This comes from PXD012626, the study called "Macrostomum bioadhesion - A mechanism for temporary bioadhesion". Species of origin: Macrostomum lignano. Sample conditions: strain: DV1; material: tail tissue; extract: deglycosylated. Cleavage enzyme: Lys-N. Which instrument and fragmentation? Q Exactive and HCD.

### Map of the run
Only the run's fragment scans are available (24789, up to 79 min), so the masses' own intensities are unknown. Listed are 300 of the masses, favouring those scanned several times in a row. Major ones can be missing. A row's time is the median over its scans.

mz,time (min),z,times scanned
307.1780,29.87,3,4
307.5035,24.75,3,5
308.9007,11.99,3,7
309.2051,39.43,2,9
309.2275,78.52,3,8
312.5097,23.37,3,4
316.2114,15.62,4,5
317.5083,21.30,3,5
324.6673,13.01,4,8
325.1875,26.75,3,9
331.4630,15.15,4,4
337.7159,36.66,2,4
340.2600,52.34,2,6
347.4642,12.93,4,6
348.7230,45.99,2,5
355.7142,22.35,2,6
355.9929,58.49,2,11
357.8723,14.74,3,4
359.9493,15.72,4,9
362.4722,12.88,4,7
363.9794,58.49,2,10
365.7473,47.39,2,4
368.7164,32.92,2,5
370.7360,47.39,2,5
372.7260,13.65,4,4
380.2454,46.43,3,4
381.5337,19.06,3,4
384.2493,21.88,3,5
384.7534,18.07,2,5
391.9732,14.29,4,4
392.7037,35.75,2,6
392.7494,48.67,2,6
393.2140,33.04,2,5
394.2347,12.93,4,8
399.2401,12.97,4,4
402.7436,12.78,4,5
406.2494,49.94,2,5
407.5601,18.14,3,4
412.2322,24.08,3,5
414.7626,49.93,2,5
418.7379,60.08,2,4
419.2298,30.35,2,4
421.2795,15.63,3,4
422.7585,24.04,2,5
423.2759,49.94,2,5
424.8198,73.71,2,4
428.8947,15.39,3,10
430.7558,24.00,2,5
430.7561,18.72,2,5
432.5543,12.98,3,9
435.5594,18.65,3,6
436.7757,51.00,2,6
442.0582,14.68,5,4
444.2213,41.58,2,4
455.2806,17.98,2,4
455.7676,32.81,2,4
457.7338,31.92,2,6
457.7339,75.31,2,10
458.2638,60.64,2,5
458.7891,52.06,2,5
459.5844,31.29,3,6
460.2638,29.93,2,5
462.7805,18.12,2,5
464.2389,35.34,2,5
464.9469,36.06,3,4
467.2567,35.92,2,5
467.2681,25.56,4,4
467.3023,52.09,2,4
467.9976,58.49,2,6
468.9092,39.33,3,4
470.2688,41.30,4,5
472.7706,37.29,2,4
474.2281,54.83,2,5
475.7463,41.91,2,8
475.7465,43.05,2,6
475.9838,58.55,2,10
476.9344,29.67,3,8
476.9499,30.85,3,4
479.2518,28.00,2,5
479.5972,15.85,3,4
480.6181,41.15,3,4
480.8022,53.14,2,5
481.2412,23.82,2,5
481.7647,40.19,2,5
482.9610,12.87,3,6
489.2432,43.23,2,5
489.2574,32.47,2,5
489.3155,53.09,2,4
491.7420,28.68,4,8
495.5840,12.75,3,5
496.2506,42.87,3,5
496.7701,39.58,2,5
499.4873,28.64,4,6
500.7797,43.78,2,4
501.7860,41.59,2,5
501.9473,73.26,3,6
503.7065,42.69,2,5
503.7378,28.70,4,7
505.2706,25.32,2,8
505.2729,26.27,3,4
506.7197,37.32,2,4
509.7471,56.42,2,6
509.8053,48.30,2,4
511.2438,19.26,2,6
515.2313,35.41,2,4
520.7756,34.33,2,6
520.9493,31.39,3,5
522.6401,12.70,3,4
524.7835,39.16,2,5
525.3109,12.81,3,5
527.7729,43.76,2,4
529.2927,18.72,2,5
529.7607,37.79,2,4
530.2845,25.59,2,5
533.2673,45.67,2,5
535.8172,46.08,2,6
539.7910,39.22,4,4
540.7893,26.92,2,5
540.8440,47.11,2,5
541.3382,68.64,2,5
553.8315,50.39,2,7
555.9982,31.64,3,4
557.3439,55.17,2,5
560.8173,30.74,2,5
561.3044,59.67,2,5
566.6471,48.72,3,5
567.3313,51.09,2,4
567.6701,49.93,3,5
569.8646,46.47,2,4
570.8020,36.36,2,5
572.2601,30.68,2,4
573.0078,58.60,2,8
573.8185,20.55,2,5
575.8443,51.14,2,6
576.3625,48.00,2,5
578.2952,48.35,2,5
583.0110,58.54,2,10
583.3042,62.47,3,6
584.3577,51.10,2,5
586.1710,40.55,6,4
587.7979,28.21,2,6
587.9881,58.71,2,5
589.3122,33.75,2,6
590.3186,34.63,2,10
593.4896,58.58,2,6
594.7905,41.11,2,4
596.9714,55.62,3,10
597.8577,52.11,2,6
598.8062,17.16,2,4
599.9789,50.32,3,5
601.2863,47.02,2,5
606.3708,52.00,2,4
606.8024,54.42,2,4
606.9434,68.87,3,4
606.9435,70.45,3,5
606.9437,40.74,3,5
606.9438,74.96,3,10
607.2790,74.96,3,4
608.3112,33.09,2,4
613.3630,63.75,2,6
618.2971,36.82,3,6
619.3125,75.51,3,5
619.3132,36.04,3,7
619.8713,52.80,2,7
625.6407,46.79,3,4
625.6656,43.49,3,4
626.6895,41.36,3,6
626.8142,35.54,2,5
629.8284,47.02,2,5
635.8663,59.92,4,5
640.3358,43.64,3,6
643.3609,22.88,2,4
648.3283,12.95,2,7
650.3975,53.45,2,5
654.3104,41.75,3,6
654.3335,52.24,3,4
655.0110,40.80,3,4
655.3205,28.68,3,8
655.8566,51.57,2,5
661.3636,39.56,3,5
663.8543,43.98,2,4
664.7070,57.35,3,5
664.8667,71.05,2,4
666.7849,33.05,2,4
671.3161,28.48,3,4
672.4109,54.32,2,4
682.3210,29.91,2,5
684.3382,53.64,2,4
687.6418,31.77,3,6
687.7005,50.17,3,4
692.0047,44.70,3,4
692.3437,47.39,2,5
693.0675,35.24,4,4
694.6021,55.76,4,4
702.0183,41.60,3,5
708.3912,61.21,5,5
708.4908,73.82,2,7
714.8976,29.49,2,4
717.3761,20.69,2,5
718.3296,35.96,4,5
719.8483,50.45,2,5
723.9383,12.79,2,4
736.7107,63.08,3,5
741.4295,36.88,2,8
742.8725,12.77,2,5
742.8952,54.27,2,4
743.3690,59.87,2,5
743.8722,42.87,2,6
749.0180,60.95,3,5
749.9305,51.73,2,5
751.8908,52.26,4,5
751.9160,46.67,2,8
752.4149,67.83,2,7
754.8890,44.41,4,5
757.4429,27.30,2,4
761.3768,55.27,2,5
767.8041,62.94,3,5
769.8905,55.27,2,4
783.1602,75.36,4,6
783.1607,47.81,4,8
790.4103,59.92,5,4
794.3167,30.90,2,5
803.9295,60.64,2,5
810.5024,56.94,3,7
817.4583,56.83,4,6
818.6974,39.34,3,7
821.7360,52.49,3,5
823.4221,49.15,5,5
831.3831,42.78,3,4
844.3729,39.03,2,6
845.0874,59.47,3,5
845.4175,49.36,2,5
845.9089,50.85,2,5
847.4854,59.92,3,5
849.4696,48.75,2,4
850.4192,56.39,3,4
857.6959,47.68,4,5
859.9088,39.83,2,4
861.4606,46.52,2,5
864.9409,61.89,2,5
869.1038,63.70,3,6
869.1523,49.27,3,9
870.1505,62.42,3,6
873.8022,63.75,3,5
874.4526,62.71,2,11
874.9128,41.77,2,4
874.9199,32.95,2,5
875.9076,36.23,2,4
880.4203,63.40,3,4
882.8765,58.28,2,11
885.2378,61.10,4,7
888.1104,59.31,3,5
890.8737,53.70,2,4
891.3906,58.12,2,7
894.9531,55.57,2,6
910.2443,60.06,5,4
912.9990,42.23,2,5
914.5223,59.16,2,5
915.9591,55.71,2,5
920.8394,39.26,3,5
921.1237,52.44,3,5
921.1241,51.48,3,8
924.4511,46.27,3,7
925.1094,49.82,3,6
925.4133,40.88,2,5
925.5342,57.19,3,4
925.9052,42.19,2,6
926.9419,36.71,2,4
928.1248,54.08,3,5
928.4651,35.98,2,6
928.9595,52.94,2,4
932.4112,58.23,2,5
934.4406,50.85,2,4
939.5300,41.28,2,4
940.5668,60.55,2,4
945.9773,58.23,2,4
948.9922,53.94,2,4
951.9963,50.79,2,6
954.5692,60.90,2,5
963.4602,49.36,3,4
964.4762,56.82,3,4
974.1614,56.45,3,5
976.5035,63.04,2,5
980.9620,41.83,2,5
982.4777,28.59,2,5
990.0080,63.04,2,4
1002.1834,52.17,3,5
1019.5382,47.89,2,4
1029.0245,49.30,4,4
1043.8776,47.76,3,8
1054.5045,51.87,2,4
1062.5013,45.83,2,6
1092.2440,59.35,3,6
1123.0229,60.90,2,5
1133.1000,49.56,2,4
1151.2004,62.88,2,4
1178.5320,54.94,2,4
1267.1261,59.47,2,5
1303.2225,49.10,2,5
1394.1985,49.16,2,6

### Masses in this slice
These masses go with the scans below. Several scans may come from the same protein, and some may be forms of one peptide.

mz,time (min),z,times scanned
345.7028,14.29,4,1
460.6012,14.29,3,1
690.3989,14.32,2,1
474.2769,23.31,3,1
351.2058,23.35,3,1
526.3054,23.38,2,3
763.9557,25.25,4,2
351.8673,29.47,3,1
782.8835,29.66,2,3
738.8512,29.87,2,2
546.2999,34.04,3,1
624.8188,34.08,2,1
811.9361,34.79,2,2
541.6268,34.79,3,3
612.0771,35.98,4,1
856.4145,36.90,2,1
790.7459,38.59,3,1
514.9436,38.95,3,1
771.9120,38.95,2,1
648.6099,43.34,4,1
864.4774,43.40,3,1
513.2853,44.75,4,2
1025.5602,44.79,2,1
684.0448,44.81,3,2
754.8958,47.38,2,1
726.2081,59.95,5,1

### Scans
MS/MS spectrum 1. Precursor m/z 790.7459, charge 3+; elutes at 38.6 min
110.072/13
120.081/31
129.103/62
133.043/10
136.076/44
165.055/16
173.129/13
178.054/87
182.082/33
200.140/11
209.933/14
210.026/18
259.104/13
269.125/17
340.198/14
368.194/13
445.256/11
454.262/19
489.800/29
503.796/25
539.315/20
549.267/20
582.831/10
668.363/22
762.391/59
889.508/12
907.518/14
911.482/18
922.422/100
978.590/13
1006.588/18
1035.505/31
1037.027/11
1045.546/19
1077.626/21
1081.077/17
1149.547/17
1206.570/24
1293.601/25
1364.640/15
Explained peaks:
120.081,imm F
133.043,imm C(cam)
136.076,imm Y
182.082,y1
259.104,int. SGN
269.125,int. PGN
368.194,int. PGNV
445.256,b7-H2O^2
454.262,b7^2
503.796,b8^2
539.315,b9^2
549.267,y5
582.831,b10^2
668.363,b12^2
762.391,y7
889.508,b7-H2O
907.518,b7
911.482,b16^2
922.422,y8
978.590,a8
1006.588,b8
1035.505,y9
1037.027,b19-NH3^2
1045.546,b19^2
1077.626,b9
1149.547,y10
1206.570,y11
1293.601,y12
1364.640,y13
Call: KNIRFFTVASGNLC(cam)GRPGNVY (0.99)
Protein: VWFA domain-containing protein (BOX15_Mlig028212g1, A0A267GD50)

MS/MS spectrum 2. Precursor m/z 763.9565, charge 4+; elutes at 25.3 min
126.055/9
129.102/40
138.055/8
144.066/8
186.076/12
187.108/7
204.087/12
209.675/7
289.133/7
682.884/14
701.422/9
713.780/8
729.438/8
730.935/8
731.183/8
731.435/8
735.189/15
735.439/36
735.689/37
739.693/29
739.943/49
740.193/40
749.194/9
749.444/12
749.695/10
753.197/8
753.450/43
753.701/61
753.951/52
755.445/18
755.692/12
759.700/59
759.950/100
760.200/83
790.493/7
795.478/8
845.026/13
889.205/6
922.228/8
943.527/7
Explained peaks:
289.133,b2
682.884,b13^2
759.700,precursor-NH3^4
759.950,precursor-NH3^4+i
760.200,precursor-NH3^4+2i
790.493,y7
845.026,y15^2
889.205,y25^3
922.228,y26^3
Call: KC(cam)VGTGGVRPPVRPPVRPPVRPPVRPKP (0.60); or anything else (0.40)
Protein: VWFA domain-containing protein (BOX15_Mlig028212g1, A0A267GD50), if the peptide is right

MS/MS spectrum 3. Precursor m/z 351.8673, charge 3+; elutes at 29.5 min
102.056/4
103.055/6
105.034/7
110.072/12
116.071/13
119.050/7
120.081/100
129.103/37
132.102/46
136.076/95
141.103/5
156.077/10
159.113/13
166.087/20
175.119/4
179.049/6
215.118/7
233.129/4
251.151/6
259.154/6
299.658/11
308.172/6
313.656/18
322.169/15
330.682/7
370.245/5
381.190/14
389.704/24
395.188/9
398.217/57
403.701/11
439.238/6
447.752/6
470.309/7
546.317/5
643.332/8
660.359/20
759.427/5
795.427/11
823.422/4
Explained peaks:
120.081,imm F
132.102,y1
136.076,imm Y
322.169,b5-NH3^2
330.682,b5^2
403.701,b6-NH3^2
546.317,b4
643.332,b5-NH3
660.359,b5
795.427,a6
823.422,b6
Call: KRFNNYVL (0.50); or KRFNNYVI (0.50)
Mass alone cannot separate the I and L versions.
Protein: VWFA domain-containing protein (BOX15_Mlig028212g1, A0A267GD50)

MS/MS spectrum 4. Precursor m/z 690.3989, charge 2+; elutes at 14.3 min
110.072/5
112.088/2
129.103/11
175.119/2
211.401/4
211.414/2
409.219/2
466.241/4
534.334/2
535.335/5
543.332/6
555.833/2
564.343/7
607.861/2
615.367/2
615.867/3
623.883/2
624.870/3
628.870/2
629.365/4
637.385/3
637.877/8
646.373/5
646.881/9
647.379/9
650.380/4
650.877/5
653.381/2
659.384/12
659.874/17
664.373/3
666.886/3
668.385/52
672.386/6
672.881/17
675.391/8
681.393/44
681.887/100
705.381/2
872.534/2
Explained peaks:
112.088,imm R-NH3
409.219,y3
466.241,y4
555.833,b10-NH3^2
564.343,b10^2
628.870,b11-H2O^2
629.365,b11-NH3^2
637.877,b11^2
681.393,precursor-H2O^2
681.887,precursor-NH3^2
705.381,y6-H2O
Call: KSLATRTRGRFS (0.90)
Protein: VWFA domain-containing protein (BOX15_Mlig028212g1, A0A267GD50)

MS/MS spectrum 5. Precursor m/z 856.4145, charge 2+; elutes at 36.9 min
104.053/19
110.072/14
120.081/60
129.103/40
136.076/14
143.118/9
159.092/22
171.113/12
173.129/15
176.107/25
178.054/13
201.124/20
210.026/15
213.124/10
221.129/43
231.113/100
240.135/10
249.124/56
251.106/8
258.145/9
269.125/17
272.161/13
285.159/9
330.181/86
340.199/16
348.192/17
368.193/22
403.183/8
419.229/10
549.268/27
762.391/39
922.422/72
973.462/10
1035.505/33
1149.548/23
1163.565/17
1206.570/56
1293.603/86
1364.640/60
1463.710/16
Relative to scan 1, the neutral mass is about 658.40 Da lighter. The peaks in common include that scan's y5, y7, y8, y9, y10, y11, y12 and y13. Shifted by that mass: scan 1's b7 to 249.124 (b2 here), b8 to 348.192 (b3 here), b9 to 419.229 (b4 here).
Explained peaks:
120.081,imm F
136.076,imm Y
143.118,int. VA-CO
171.113,int. VA
173.129,int. TV-CO
201.124,int. TV
221.129,a2
231.113,b2-H2O
240.135,int. VAS-H2O
249.124,b2
258.145,int. VAS
269.125,int. PGN
272.161,int. TVA
285.159,int. GNL
330.181,b3-H2O
348.192,b3
368.193,int. PGNV
419.229,b4
549.268,y5
762.391,y7
922.422,y8
1035.505,y9
1149.548,y10
1163.565,b11
1206.570,y11
1293.603,y12
1364.640,y13
1463.710,y14
Call: FTVASGNLC(cam)GRPGNVY (0.99)
Protein: VWFA domain-containing protein (BOX15_Mlig028212g1, A0A267GD50)

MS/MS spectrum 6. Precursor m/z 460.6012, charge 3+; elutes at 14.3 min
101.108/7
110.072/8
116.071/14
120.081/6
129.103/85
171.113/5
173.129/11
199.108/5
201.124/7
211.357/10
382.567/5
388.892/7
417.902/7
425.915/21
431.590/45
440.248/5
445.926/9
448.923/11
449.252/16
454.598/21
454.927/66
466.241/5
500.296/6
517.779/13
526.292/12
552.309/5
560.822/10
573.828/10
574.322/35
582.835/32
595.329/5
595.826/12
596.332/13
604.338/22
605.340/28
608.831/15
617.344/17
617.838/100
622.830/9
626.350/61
Explained peaks:
101.108,a1
120.081,imm F
173.129,int. SL-CO
199.108,b2-NH3
201.124,int. SL
388.892,y10^3
417.902,y11^3
440.248,y7^2
454.598,precursor-H2O^3
454.927,precursor-NH3^3
466.241,y4
517.779,y9-NH3^2
526.292,y9^2
573.828,y10-H2O^2
574.322,y10-NH3^2
582.835,y10^2
604.338,y5-H2O
617.344,y11-H2O^2
617.838,y11-NH3^2
626.350,y11^2
Call: KSLATRTRGRFS (0.90)
Protein: VWFA domain-containing protein (BOX15_Mlig028212g1, A0A267GD50)

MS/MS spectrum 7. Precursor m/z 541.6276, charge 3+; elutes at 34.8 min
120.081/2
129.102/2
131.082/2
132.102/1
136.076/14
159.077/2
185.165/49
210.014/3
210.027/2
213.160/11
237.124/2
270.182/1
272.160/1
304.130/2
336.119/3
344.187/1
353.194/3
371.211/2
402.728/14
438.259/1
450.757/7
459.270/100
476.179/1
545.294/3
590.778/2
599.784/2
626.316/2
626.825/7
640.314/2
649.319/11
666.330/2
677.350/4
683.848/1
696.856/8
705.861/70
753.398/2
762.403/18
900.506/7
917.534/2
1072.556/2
Explained peaks:
131.082,int. GT-CO
132.102,y1
136.076,imm Y
159.077,int. GT
185.165,a2
213.160,b2
270.182,b3
272.160,int. LGT
336.119,int. YGD
450.757,y7-NH3^2
459.270,y7^2
545.294,y9^2
626.825,y10^2
677.350,y11^2
696.856,b12^2
705.861,y12^2
753.398,y13-H2O^2
762.403,y13^2
900.506,y7-NH3
917.534,y7
1072.556,y9-NH3
Call: VLGTYGDPYRRNVL (0.99)
Protein: VWFA domain-containing protein (BOX15_Mlig028212g1, A0A267GD50)

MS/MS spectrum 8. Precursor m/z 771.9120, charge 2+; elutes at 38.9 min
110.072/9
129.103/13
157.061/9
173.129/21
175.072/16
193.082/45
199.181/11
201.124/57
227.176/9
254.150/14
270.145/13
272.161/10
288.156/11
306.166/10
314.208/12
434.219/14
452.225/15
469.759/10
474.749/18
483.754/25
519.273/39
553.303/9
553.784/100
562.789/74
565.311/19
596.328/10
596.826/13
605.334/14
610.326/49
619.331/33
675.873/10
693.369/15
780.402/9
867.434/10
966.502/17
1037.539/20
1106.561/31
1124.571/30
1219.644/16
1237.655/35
Explained peaks:
110.072,imm H
173.129,int. SL-CO
175.072,y2-H2O
193.082,y2
199.181,int. LL-CO
201.124,int. SL
227.176,int. LL
254.150,int. ASL-H2O
272.161,int. ASL
288.156,y3-H2O
306.166,y3
314.208,int. SLL
434.219,b8^2
452.225,b4
474.749,b9-H2O^2
483.754,b9^2
519.273,b10^2
553.784,b11-H2O^2
562.789,b11^2
565.311,b5
610.326,b12-H2O^2
619.331,b12^2
675.873,b13^2
693.369,b6
780.402,b7
867.434,b8
966.502,b9
1037.539,b10
1106.561,b11-H2O
1124.571,b11
1219.644,b12-H2O
1237.655,b12
Call: KDAHLQSSVASLLSS (0.99)
Protein: VWFA domain-containing protein (BOX15_Mlig028212g1, A0A267GD50)

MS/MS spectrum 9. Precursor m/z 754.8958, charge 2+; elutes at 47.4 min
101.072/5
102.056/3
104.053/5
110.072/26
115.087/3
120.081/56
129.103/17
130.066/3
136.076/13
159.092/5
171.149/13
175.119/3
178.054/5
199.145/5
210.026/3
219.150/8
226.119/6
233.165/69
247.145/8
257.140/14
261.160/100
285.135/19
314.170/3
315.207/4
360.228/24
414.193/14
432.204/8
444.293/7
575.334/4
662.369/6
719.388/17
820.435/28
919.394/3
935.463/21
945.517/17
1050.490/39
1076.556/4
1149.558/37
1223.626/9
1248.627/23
Explained peaks:
104.053,imm M
120.081,imm F
171.149,int. VV-CO
199.145,int. VV
219.150,int. FV-CO
233.165,a2
247.145,int. FV
261.160,b2
314.170,int. VVD
360.228,b3
432.204,int. SMGR
444.293,y4
575.334,y5
662.369,y6
719.388,y7
820.435,y8
935.463,y9
1050.490,y10
1149.558,y11
1248.627,y12
Call: IFVVDDTGSMGRVI (0.99)
Protein: VWFA domain-containing protein (BOX15_Mlig028212g1, A0A267GD50)

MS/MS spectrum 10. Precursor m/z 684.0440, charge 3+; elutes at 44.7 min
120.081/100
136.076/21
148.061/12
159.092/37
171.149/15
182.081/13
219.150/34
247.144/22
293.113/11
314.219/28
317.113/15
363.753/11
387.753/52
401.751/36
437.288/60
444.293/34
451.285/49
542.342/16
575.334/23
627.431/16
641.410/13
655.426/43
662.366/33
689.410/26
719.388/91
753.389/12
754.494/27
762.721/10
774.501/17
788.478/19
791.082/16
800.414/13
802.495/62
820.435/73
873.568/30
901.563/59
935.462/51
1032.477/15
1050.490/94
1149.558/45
Relative to scan 9, this peptide measures about 541.33 Da heavier. The peaks in common include scan 9's y4, y5, y6, y7, y8, y9, y10 and y11. Shifted by that mass: that scan's b2 to 802.495 (b7 here), b3 to 901.563 (b8 here).
Explained peaks:
120.081,imm F
219.150,int. FV-CO
247.144,int. FV
401.751,b7^2
444.293,y4
451.285,b8^2
542.342,b5
575.334,y5
627.431,a6
655.426,b6
662.366,y6
719.388,y7
774.501,a7
802.495,b7
820.435,y8
873.568,a8
901.563,b8
935.462,y9
1032.477,y10-H2O
1050.490,y10
1149.558,y11
Call: KRGSLIFVVDDTGSMGRVI (0.99)
Protein: VWFA domain-containing protein (BOX15_Mlig028212g1, A0A267GD50)

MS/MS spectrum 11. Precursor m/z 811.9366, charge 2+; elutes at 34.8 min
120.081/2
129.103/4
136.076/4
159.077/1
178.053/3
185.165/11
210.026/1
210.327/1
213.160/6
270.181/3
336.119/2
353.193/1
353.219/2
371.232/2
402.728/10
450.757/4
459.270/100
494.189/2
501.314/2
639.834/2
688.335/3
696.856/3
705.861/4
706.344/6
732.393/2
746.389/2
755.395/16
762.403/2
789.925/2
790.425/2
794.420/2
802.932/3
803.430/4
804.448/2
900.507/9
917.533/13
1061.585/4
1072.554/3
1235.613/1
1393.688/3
Same neutral mass as scan 7, at another charge and at about the same time. The peaks in common include scan 7's b2, b3, b12^2, y7, y7^2, y12^2 and y13^2.
Explained peaks:
136.076,imm Y
159.077,int. GT
185.165,a2
213.160,b2
270.181,b3
336.119,int. YGD
353.219,b4-H2O
371.232,b4
450.757,y7-NH3^2
459.270,y7^2
501.314,y4
639.834,b11^2
688.335,b7-H2O
696.856,b12^2
705.861,y12^2
706.344,b7
746.389,b13^2
762.403,y13^2
802.932,precursor-H2O^2
803.430,precursor-NH3^2
900.507,y7-NH3
917.533,y7
1072.554,y9-NH3
1235.613,y10-NH3
1393.688,y12-NH3
Call: VLGTYGDPYRRNVL (0.99)
Protein: VWFA domain-containing protein (BOX15_Mlig028212g1, A0A267GD50)

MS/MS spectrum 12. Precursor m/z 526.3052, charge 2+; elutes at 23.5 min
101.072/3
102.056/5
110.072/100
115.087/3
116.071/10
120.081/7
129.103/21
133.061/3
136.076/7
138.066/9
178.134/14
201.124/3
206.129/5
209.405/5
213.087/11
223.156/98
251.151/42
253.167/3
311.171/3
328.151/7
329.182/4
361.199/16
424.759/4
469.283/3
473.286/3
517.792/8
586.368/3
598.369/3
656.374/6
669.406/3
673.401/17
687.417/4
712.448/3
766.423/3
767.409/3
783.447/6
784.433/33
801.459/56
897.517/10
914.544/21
Explained peaks:
101.072,imm Q
110.072,imm H
133.061,y1
201.124,int. SI
223.156,a2
251.151,b2
311.171,int. IQS-H2O
329.182,int. IQS
361.199,b3-H2O
424.759,b7^2
473.286,y4
517.792,precursor-NH3^2
586.368,y5
656.374,y6-NH3
673.401,y6
783.447,y7-H2O
784.433,y7-NH3
801.459,y7
897.517,y8-NH3
914.544,y8
Call: HIQSIIRAN (0.99)
Protein: VWFA domain-containing protein (BOX15_Mlig028212g1, A0A267GD50)

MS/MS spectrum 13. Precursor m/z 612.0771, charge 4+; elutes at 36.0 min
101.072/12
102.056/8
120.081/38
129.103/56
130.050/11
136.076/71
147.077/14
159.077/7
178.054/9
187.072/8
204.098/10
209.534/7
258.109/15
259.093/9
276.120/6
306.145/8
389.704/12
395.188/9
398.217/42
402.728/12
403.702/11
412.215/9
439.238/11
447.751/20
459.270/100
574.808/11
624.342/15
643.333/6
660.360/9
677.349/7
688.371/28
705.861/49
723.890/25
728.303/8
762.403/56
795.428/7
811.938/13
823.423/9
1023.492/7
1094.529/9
Relative to scan 7, the neutral mass is about 822.42 Da heavier. Shared peaks include scan 7's y7^2, y11^2, y12^2 and y13^2.
Explained peaks:
120.081,imm F
136.076,imm Y
159.077,int. GT
403.702,b6-NH3^2
412.215,b6^2
459.270,y7^2
643.333,b5-NH3
660.360,b5
677.349,y11^2
705.861,y12^2
762.403,y13^2
795.428,a6
811.938,y14^2
823.423,b6
Call: KRFNNYVLGTYGDPYRRNVL (0.90)
Protein: VWFA domain-containing protein (BOX15_Mlig028212g1, A0A267GD50)

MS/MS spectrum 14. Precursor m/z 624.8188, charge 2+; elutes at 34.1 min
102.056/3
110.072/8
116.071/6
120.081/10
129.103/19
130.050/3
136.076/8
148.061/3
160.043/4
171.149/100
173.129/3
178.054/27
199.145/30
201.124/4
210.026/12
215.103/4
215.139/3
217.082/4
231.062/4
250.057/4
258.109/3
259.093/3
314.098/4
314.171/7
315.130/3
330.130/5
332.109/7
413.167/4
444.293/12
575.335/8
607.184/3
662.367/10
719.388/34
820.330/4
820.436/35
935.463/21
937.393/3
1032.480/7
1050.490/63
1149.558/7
Against scan 9, this peptide measures about 260.15 Da lighter. The peaks in common include scan 9's y4, y5, y6, y7, y8, y9, y10 and y11.
Explained peaks:
171.149,a2
199.145,b2
215.103,int. VD
217.082,int. DT
231.062,int. DD
314.098,int. DDT-H2O
314.171,b3
330.130,int. VDD
332.109,int. DDT
444.293,y4
575.335,y5
662.367,y6
719.388,y7
820.436,y8
935.463,y9
1032.480,y10-H2O
1050.490,y10
1149.558,y11
Call: VVDDTGSMGRVI (0.99)
Protein: VWFA domain-containing protein (BOX15_Mlig028212g1, A0A267GD50)

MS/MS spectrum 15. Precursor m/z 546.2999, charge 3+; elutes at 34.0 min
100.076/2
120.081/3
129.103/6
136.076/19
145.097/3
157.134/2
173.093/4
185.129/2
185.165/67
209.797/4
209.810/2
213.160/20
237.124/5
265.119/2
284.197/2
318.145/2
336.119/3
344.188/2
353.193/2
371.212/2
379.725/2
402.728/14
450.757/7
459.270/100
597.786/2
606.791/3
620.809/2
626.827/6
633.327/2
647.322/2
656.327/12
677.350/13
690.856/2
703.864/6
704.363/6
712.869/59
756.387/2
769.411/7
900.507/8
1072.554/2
Explained peaks:
136.076,imm Y
145.097,int. AT-CO
157.134,int. IA-CO
173.093,int. AT
185.129,int. IA
185.165,a2
213.160,b2
237.124,int. TY-CO
265.119,int. TY
284.197,b3
336.119,int. YGD
450.757,y7-NH3^2
459.270,y7^2
626.827,y10^2
677.350,y11^2
703.864,b12^2
704.363,b12^2+i
712.869,y12^2
769.411,y13^2
900.507,y7-NH3
1072.554,y9-NH3
Call: VIATYGDPYRRNVL (0.90)
Protein: VWFA domain-containing protein (BOX15_Mlig028212g1, A0A267GD50)

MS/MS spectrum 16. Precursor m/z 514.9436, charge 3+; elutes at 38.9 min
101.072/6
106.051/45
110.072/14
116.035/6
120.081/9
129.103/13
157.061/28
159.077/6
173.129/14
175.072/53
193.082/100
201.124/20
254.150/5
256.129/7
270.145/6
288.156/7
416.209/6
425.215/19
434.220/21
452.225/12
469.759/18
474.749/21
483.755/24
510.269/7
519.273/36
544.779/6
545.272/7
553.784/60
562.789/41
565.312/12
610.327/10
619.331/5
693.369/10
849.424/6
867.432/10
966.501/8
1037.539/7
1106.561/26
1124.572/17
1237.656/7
Same neutral mass as scan 8, at another charge and at about the same time. The peaks in common include scan 8's b9^2, b10, b10^2, b11, b11^2, b12, b12^2 and y2.
Explained peaks:
101.072,imm Q
106.051,y1
110.072,imm H
159.077,int. AS
173.129,int. SL-CO
175.072,y2-H2O
193.082,y2
201.124,int. SL
288.156,y3-H2O
425.215,b8-H2O^2
434.220,b8^2
452.225,b4
474.749,b9-H2O^2
483.755,b9^2
510.269,b10-H2O^2
519.273,b10^2
553.784,b11-H2O^2
562.789,b11^2
565.312,b5
610.327,b12-H2O^2
619.331,b12^2
693.369,b6
849.424,b8-H2O
867.432,b8
966.501,b9
1037.539,b10
1106.561,b11-H2O
1124.572,b11
1237.656,b12
Call: KDAHLQSSVASLLSS (0.99)
Protein: VWFA domain-containing protein (BOX15_Mlig028212g1, A0A267GD50)

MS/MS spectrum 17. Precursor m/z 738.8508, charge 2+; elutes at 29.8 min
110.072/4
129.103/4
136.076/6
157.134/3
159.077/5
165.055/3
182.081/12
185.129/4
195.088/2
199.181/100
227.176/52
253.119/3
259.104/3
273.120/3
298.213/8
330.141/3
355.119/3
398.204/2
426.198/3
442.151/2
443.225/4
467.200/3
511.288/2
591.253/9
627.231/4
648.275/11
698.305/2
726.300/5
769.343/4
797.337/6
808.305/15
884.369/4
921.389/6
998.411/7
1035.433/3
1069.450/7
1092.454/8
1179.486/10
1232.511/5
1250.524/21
Explained peaks:
110.072,imm H
136.076,imm Y
157.134,int. IA-CO
159.077,int. AS
182.081,y1
185.129,int. IA
195.088,int. GH
199.181,a2
227.176,b2
253.119,y2
259.104,int. SGN
273.120,int. SGGA
298.213,b3
330.141,int. ASGN
355.119,int. C(cam)GH
442.151,int. C(cam)GHS
591.253,y6
648.275,y7
808.305,y8
921.389,y9
1035.433,y10
1092.454,y11
1179.486,y12
1232.511,y13-H2O
1250.524,y13
Call: IIASGNLC(cam)GHSGGAY (0.99)
Protein: VWFA domain-containing protein (BOX15_Mlig028212g1, A0A267GD50)

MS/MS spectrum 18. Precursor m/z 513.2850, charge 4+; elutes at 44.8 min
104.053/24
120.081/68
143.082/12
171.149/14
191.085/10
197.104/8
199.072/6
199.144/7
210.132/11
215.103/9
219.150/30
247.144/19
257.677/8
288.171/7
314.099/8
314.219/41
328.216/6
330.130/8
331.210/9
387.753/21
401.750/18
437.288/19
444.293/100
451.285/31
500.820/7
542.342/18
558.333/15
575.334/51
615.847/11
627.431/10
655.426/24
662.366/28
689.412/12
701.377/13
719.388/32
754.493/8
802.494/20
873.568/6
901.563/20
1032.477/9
Same neutral mass as scan 10, at another charge and at about the same time. The peaks in common include scan 10's b7, b7^2, b8, b8^2, y4, y5, y6 and y7.
Explained peaks:
104.053,imm M
120.081,imm F
171.149,int. VV-CO
199.144,int. VV
215.103,int. VD
219.150,b6^3
247.144,int. FV
288.171,y5^2
328.216,b6^2
330.130,int. VDD
401.750,b7^2
444.293,y4
451.285,b8^2
500.820,b9^2
542.342,b5
558.333,b10^2
575.334,y5
615.847,b11^2
627.431,a6
655.426,b6
662.366,y6
701.377,y7-H2O
719.388,y7
802.494,b7
873.568,a8
901.563,b8
1032.477,y10-H2O
Call: KRGSLIFVVDDTGSMGRVI (0.99)
Protein: VWFA domain-containing protein (BOX15_Mlig028212g1, A0A267GD50)

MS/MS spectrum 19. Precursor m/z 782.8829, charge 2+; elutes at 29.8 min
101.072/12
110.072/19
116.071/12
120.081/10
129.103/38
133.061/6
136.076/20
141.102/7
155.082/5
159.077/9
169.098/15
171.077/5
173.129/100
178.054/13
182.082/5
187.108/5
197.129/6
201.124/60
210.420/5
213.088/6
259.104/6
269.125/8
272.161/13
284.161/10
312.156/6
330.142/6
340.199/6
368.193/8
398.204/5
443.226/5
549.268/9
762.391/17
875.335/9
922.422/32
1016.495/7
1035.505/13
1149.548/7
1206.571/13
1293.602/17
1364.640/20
Against scan 5, this peptide measures about 147.06 Da lighter. Shared peaks include that scan's y5, y7, y8, y9, y10, y11, y12 and y13. Moved by the same mass: that scan's b3 to 201.124 (b2 here), b4 to 272.161 (b3 here), b11 to 1016.495 (b10 here).
Explained peaks:
136.076,imm Y
155.082,int. PG
159.077,int. AS
173.129,a2
182.082,y1
201.124,b2
259.104,int. SGN
269.125,int. PGN
272.161,b3
330.142,int. ASGN
368.193,int. PGNV
398.204,b5-H2O
549.268,y5
762.391,y7
922.422,y8
1016.495,b10
1035.505,y9
1149.548,y10
1206.571,y11
1293.602,y12
1364.640,y13
Call: TVASGNLC(cam)GRPGNVY (0.99)
Protein: VWFA domain-containing protein (BOX15_Mlig028212g1, A0A267GD50)

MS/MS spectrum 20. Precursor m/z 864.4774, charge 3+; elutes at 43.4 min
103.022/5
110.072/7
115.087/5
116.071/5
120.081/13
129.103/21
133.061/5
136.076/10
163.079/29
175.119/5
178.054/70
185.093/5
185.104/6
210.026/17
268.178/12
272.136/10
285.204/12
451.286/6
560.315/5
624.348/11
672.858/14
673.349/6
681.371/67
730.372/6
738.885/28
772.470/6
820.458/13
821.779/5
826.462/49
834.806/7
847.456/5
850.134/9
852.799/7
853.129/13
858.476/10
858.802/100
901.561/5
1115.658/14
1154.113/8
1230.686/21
Explained peaks:
120.081,imm F
133.061,y1
268.178,b2-NH3
272.136,y2-NH3
285.204,b2
451.286,b8^2
560.315,y5
672.858,y13-NH3^2
681.371,y13^2
730.372,y14-NH3^2
738.885,y14^2
772.470,y7
821.779,y23^3
858.476,precursor-H2O^3
858.802,precursor-NH3^3
901.561,b8
1115.658,b10
1154.113,y22^2
1230.686,b11
Call: KRGSLIFVVDDTGSMGRVITAVRN (0.90)
Protein: VWFA domain-containing protein (BOX15_Mlig028212g1, A0A267GD50)

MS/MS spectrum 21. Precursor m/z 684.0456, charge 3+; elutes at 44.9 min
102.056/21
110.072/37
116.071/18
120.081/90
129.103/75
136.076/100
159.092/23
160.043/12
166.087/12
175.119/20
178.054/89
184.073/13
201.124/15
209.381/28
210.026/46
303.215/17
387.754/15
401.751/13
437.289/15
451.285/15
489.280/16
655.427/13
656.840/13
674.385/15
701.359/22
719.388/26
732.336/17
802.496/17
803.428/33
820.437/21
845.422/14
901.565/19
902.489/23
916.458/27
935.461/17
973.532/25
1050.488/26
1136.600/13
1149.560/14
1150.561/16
Same neutral mass as scan 18, at another charge and at about the same time. Shared peaks include scan 18's b6, b7, b7^2, b8, b8^2 and y7.
Explained peaks:
120.081,imm F
401.751,b7^2
451.285,b8^2
655.427,b6
719.388,y7
802.496,b7
820.437,y8
901.565,b8
935.461,y9
1050.488,y10
1149.560,y11
1150.561,y11+i
Call: KRGSLIFVVDDTGSMGRVI (0.90)
Protein: VWFA domain-containing protein (BOX15_Mlig028212g1, A0A267GD50)

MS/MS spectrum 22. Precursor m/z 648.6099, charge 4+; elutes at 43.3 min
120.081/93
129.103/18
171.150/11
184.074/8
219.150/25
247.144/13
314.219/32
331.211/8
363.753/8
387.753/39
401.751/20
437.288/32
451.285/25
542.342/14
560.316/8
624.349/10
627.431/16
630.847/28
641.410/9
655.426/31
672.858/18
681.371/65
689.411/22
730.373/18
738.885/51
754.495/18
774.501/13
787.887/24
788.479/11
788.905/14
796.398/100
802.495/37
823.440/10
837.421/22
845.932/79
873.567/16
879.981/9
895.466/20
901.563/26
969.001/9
Same neutral mass as scan 20, in a different charge state and at about the same time. Recurring here: scan 20's b8, b8^2, y5, y13^2 and y14^2.
Explained peaks:
120.081,imm F
219.150,b6^3
247.144,int. FV
401.751,b7^2
451.285,b8^2
542.342,b5
560.316,y5
627.431,a6
630.847,y12^2
655.426,b6
672.858,y13-NH3^2
681.371,y13^2
730.373,y14-NH3^2
738.885,y14^2
774.501,a7
787.887,y15-NH3^2
796.398,y15^2
802.495,b7
837.421,y16-NH3^2
845.932,y16^2
873.567,a8
895.466,y17^2
901.563,b8
969.001,y18^2
Call: KRGSLIFVVDDTGSMGRVITAVRN (0.90)
Protein: VWFA domain-containing protein (BOX15_Mlig028212g1, A0A267GD50)

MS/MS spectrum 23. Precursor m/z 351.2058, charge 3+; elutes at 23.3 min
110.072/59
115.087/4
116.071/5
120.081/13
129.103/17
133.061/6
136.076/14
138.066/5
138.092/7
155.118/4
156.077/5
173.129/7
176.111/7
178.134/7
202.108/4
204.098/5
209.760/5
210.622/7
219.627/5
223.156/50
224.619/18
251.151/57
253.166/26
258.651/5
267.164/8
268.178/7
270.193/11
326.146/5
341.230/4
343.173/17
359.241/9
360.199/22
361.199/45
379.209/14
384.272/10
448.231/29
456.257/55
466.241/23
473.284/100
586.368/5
Same neutral mass as scan 12, in a different charge state and at about the same time. Recurring here: scan 12's b2, y1, y4 and y5.
Explained peaks:
110.072,imm H
133.061,y1
204.098,y2
223.156,a2
224.619,b4-H2O^2
251.151,b2
270.193,int. IR
341.230,int. IRA
343.173,y3-NH3
360.199,y3
361.199,b3-H2O
379.209,b3
448.231,b4-H2O
456.257,y4-NH3
466.241,b4
473.284,y4
586.368,y5
Call: HIQSIIRAN (0.99)
Protein: VWFA domain-containing protein (BOX15_Mlig028212g1, A0A267GD50)

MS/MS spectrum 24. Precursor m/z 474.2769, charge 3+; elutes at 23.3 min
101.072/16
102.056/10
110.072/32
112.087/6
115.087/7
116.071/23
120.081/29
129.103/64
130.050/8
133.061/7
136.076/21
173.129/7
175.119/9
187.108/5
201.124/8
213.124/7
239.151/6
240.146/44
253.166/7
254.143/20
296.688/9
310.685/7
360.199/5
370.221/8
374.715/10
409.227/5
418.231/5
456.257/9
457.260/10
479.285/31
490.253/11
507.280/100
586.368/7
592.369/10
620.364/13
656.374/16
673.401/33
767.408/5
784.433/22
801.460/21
Compared with scan 12, the neutral mass is about 369.21 Da heavier. Recurring here: scan 12's y1, y5, y6 and y7. Shifted by that mass: that scan's b2 to 620.364 (b5 here).
Explained peaks:
101.072,imm Q
110.072,imm H
112.087,imm R-NH3
133.061,y1
173.129,int. SI-CO
201.124,int. SI
239.151,b2-NH3
254.143,b4^2
310.685,b5^2
360.199,y3
370.221,b3
374.715,b6^2
409.227,b7-H2O^2
418.231,b7^2
456.257,y4-NH3
479.285,a4
490.253,b4-NH3
507.280,b4
586.368,y5
592.369,a5
620.364,b5
656.374,y6-NH3
673.401,y6
784.433,y7-NH3
801.460,y7
Call: VRNHIQSIIRAN (0.99)
Protein: VWFA domain-containing protein (BOX15_Mlig028212g1, A0A267GD50)

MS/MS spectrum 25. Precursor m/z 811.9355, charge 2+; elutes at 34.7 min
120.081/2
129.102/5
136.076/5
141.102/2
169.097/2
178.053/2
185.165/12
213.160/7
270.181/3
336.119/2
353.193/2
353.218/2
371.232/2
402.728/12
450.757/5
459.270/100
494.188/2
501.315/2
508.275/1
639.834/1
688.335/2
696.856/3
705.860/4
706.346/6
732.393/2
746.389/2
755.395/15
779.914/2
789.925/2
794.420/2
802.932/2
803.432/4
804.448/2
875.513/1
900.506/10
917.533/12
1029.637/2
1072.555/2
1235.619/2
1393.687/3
The same precursor as scan 11 and at about the same time. Shared peaks include that scan's b7, b11^2, b12^2, b13^2, y4, y7, y7^2 and y12^2.
Explained peaks:
136.076,imm Y
185.165,a2
213.160,b2
270.181,b3
336.119,int. YGD
353.218,b4-H2O
371.232,b4
450.757,y7-NH3^2
459.270,y7^2
501.315,y4
508.275,y8-NH3^2
639.834,b11^2
688.335,b7-H2O
696.856,b12^2
705.860,y12^2
706.346,b7
746.389,b13^2
802.932,precursor-H2O^2
803.432,precursor-H2O^2+i
900.506,y7-NH3
917.533,y7
1072.555,y9-NH3
1235.619,y10-NH3
1393.687,y12-NH3
Call: VLGTYGDPYRRNVL (0.98)
Protein: VWFA domain-containing protein (BOX15_Mlig028212g1, A0A267GD50)

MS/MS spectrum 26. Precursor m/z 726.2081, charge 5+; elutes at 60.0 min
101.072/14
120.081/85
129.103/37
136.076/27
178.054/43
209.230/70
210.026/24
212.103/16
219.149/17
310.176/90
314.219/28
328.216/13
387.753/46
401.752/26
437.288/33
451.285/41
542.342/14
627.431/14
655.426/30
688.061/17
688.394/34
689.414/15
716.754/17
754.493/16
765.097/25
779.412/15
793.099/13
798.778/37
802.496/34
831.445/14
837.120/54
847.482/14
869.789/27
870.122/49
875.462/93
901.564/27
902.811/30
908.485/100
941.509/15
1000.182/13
Explained peaks:
101.072,imm Q
120.081,imm F
219.149,b6^3
328.216,b6^2
401.752,b7^2
451.285,b8^2
542.342,b5
627.431,a6
655.426,b6
765.097,y21^3
798.778,y22^3
802.496,b7
837.120,y23^3
875.462,y24^3
901.564,b8
908.485,y25^3
941.509,y26^3
Call: KRGSLIFVVDDTGSMGRVITAVRNHIQSIIRAN isolated at M+3 (0.90)
Protein: VWFA domain-containing protein (BOX15_Mlig028212g1, A0A267GD50)

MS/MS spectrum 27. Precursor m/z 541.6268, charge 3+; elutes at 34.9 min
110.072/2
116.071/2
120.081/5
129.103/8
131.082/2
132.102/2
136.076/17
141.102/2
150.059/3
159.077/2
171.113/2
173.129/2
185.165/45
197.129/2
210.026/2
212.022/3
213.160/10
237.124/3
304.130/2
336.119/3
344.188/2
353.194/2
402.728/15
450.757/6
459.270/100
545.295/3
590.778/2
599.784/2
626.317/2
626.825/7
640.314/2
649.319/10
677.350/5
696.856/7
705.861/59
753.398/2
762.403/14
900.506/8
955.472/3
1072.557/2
The same neutral mass as scan 11, in a different charge state and at about the same time. The peaks in common include scan 11's b2, b12^2, y7^2, y12^2 and y13^2.
Explained peaks:
131.082,int. GT-CO
132.102,y1
136.076,imm Y
159.077,int. GT
171.113,int. LG
185.165,a2
213.160,b2
336.119,int. YGD
450.757,y7-NH3^2
459.270,y7^2
545.295,y9^2
626.825,y10^2
677.350,y11^2
696.856,b12^2
705.861,y12^2
753.398,y13-H2O^2
762.403,y13^2
900.506,y7-NH3
1072.557,y9-NH3
Call: VLGTYGDPYRRNVL (0.99)
Protein: VWFA domain-containing protein (BOX15_Mlig028212g1, A0A267GD50)

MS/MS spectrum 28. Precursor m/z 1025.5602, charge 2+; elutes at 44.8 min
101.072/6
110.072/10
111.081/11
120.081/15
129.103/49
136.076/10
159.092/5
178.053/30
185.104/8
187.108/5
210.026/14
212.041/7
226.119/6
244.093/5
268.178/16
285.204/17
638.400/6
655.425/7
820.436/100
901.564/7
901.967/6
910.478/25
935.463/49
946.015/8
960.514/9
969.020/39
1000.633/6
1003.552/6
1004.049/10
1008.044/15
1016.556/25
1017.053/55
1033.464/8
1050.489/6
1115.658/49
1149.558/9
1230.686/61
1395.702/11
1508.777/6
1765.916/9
The same neutral mass as scan 10, in a different charge state and at about the same time. Shared peaks include that scan's b6, b8, y8, y9, y10 and y11.
Explained peaks:
120.081,imm F
268.178,b2-NH3
285.204,b2
638.400,b6-NH3
655.425,b6
820.436,y8
901.564,b8
901.967,b17-NH3^2
910.478,b17^2
935.463,y9
1000.633,b9
1016.556,precursor-H2O^2
1017.053,precursor-NH3^2
1033.464,y10-NH3
1050.489,y10
1115.658,b10
1149.558,y11
1230.686,b11
1395.702,y13
1508.777,y14
1765.916,y17
Call: KRGSLIFVVDDTGSMGRVI (0.90)
Protein: VWFA domain-containing protein (BOX15_Mlig028212g1, A0A267GD50)

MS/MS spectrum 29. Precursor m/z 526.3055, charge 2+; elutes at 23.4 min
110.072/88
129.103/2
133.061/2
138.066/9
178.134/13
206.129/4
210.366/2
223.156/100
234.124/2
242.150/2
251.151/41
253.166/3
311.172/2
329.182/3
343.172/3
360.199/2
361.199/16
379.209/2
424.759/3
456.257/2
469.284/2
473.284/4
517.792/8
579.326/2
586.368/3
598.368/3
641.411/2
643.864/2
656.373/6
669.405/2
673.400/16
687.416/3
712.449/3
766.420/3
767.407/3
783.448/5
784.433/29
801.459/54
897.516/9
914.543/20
Same precursor as scan 12 and at about the same time. The peaks in common include scan 12's b2, b7^2, y1, y4, y5, y6, y7 and y8.
Explained peaks:
110.072,imm H
133.061,y1
223.156,a2
242.150,int. IQ
251.151,b2
311.172,int. IQS-H2O
329.182,int. IQS
343.172,y3-NH3
360.199,y3
361.199,b3-H2O
379.209,b3
424.759,b7^2
456.257,y4-NH3
473.284,y4
517.792,precursor-NH3^2
579.326,b5
586.368,y5
656.373,y6-NH3
673.400,y6
783.448,y7-H2O
784.433,y7-NH3
801.459,y7
897.516,y8-NH3
914.543,y8
Call: HIQSIIRAN (0.99)
Protein: VWFA domain-containing protein (BOX15_Mlig028212g1, A0A267GD50)

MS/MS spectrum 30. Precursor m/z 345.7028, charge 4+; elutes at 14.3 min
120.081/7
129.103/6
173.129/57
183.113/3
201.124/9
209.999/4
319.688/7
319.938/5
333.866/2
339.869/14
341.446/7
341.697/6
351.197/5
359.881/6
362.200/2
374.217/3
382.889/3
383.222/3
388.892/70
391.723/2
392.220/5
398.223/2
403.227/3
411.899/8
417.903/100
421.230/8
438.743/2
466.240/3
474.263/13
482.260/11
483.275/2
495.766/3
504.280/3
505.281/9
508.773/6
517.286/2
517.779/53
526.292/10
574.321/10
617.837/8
The same neutral mass as scan 6, in a different charge state and at about the same time. Recurring here: scan 6's y4, y9^2, y10^3 and y11^3.
Explained peaks:
120.081,imm F
173.129,int. SL-CO
183.113,int. SL-H2O
201.124,int. SL
341.446,precursor-NH3^4
341.697,precursor-NH3^4+i
351.197,y9^3
362.200,y6^2
388.892,y10^3
417.903,y11^3
466.240,y4
482.260,y8-NH3^2
517.286,y9-H2O^2
517.779,y9-NH3^2
526.292,y9^2
574.321,y10-NH3^2
617.837,y11-NH3^2
Call: KSLATRTRGRFS (0.90)
Protein: VWFA domain-containing protein (BOX15_Mlig028212g1, A0A267GD50)

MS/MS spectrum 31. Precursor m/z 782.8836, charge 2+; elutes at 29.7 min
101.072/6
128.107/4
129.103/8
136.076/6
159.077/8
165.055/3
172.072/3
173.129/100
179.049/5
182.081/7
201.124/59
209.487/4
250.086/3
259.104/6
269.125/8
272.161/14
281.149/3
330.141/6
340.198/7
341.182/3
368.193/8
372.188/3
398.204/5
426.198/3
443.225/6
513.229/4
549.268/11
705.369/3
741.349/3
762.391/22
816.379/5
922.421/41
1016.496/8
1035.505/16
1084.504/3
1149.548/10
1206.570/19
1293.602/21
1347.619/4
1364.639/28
Same precursor as scan 19 and at about the same time. Shared peaks include scan 19's y5, y7, y8, y9, y10, y11, y12 and y13.
Explained peaks:
136.076,imm Y
159.077,int. AS
172.072,int. GN
173.129,a2
182.081,y1
201.124,b2
259.104,int. SGN
269.125,int. PGN
272.161,b3
281.149,y2
330.141,int. ASGN
341.182,b4-H2O
368.193,int. PGNV
372.188,int. SGNL
398.204,b5-H2O
513.229,b6-NH3
549.268,y5
705.369,y6
762.391,y7
922.421,y8
1016.496,b10
1035.505,y9
1149.548,y10
1206.570,y11
1293.602,y12
1347.619,y13-NH3
1364.639,y13
Call: TVASGNLC(cam)GRPGNVY (0.99)
Protein: VWFA domain-containing protein (BOX15_Mlig028212g1, A0A267GD50)

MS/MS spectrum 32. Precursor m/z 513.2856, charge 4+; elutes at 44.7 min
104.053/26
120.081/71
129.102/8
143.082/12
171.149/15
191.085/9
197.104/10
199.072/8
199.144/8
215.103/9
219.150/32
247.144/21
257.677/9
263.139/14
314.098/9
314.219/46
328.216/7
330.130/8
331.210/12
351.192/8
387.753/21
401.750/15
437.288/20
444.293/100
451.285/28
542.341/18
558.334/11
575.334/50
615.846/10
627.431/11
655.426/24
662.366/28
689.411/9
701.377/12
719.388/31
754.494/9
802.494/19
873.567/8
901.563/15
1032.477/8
The same neutral mass as scan 21, in a different charge state and at about the same time. Shared peaks include that scan's b6, b7, b7^2, b8, b8^2 and y7.
Explained peaks:
104.053,imm M
120.081,imm F
171.149,int. VV-CO
199.144,int. VV
215.103,int. VD
219.150,b6^3
247.144,int. FV
328.216,b6^2
330.130,int. VDD
351.192,y7-H2O^2
401.750,b7^2
444.293,y4
451.285,b8^2
542.341,b5
558.334,b10^2
575.334,y5
615.846,b11^2
627.431,a6
655.426,b6
662.366,y6
701.377,y7-H2O
719.388,y7
802.494,b7
873.567,a8
901.563,b8
1032.477,y10-H2O
Call: KRGSLIFVVDDTGSMGRVI (0.99)
Protein: VWFA domain-containing protein (BOX15_Mlig028212g1, A0A267GD50)

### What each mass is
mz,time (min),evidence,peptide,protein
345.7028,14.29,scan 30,KSLATRTRGRFS,VWFA domain-containing protein (A0A267GD50)
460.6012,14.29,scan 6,KSLATRTRGRFS,VWFA domain-containing protein (A0A267GD50)
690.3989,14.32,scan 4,KSLATRTRGRFS,VWFA domain-containing protein (A0A267GD50)
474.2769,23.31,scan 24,VRNHIQSIIRAN,VWFA domain-containing protein (A0A267GD50)
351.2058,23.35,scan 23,HIQSIIRAN,VWFA domain-containing protein (A0A267GD50)
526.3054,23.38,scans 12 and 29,HIQSIIRAN,VWFA domain-containing protein (A0A267GD50)
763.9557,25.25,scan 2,KC(cam)VGTGGVRPPVRPPVRPPVRPPVRPKP (uncertain),"VWFA domain-containing protein (A0A267GD50), if the peptide is right"
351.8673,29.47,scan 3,KRFNNYVL (I or L uncertain),VWFA domain-containing protein (A0A267GD50)
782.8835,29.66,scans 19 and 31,TVASGNLC(cam)GRPGNVY,VWFA domain-containing protein (A0A267GD50)
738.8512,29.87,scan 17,IIASGNLC(cam)GHSGGAY,VWFA domain-containing protein (A0A267GD50)
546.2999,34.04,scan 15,VIATYGDPYRRNVL,VWFA domain-containing protein (A0A267GD50)
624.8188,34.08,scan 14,VVDDTGSMGRVI,VWFA domain-containing protein (A0A267GD50)
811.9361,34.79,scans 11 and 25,VLGTYGDPYRRNVL,VWFA domain-containing protein (A0A267GD50)
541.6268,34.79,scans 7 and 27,VLGTYGDPYRRNVL,VWFA domain-containing protein (A0A267GD50)
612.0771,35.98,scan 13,KRFNNYVLGTYGDPYRRNVL,VWFA domain-containing protein (A0A267GD50)
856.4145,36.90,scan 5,FTVASGNLC(cam)GRPGNVY,VWFA domain-containing protein (A0A267GD50)
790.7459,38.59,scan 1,KNIRFFTVASGNLC(cam)GRPGNVY,VWFA domain-containing protein (A0A267GD50)
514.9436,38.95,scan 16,KDAHLQSSVASLLSS,VWFA domain-containing protein (A0A267GD50)
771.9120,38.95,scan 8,KDAHLQSSVASLLSS,VWFA domain-containing protein (A0A267GD50)
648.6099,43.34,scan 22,KRGSLIFVVDDTGSMGRVITAVRN,VWFA domain-containing protein (A0A267GD50)
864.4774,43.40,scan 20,KRGSLIFVVDDTGSMGRVITAVRN,VWFA domain-containing protein (A0A267GD50)
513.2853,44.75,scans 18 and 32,KRGSLIFVVDDTGSMGRVI,VWFA domain-containing protein (A0A267GD50)
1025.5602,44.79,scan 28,KRGSLIFVVDDTGSMGRVI,VWFA domain-containing protein (A0A267GD50)
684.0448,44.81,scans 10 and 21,KRGSLIFVVDDTGSMGRVI,VWFA domain-containing protein (A0A267GD50)
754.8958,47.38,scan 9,IFVVDDTGSMGRVI,VWFA domain-containing protein (A0A267GD50)
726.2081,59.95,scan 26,KRGSLIFVVDDTGSMGRVITAVRNHIQSIIRAN isolated at M+3,VWFA domain-containing protein (A0A267GD50)

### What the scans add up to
- Scans 1, 3, 4, 5, 6, 7, 8, 9, 10, 11, 12, 13, 14, 15, 16, 17, 18, 19, 20, 21, 22, 23, 24, 25, 26, 27, 28, 29, 30, 31 and 32: 17 peptides of VWFA domain-containing protein (BOX15_Mlig028212g1, A0A267GD50). These scans cover residues 51-103, 156-203, 591-610 and 1200-1214 of its 1691 residues. Scan 2 may belong here too.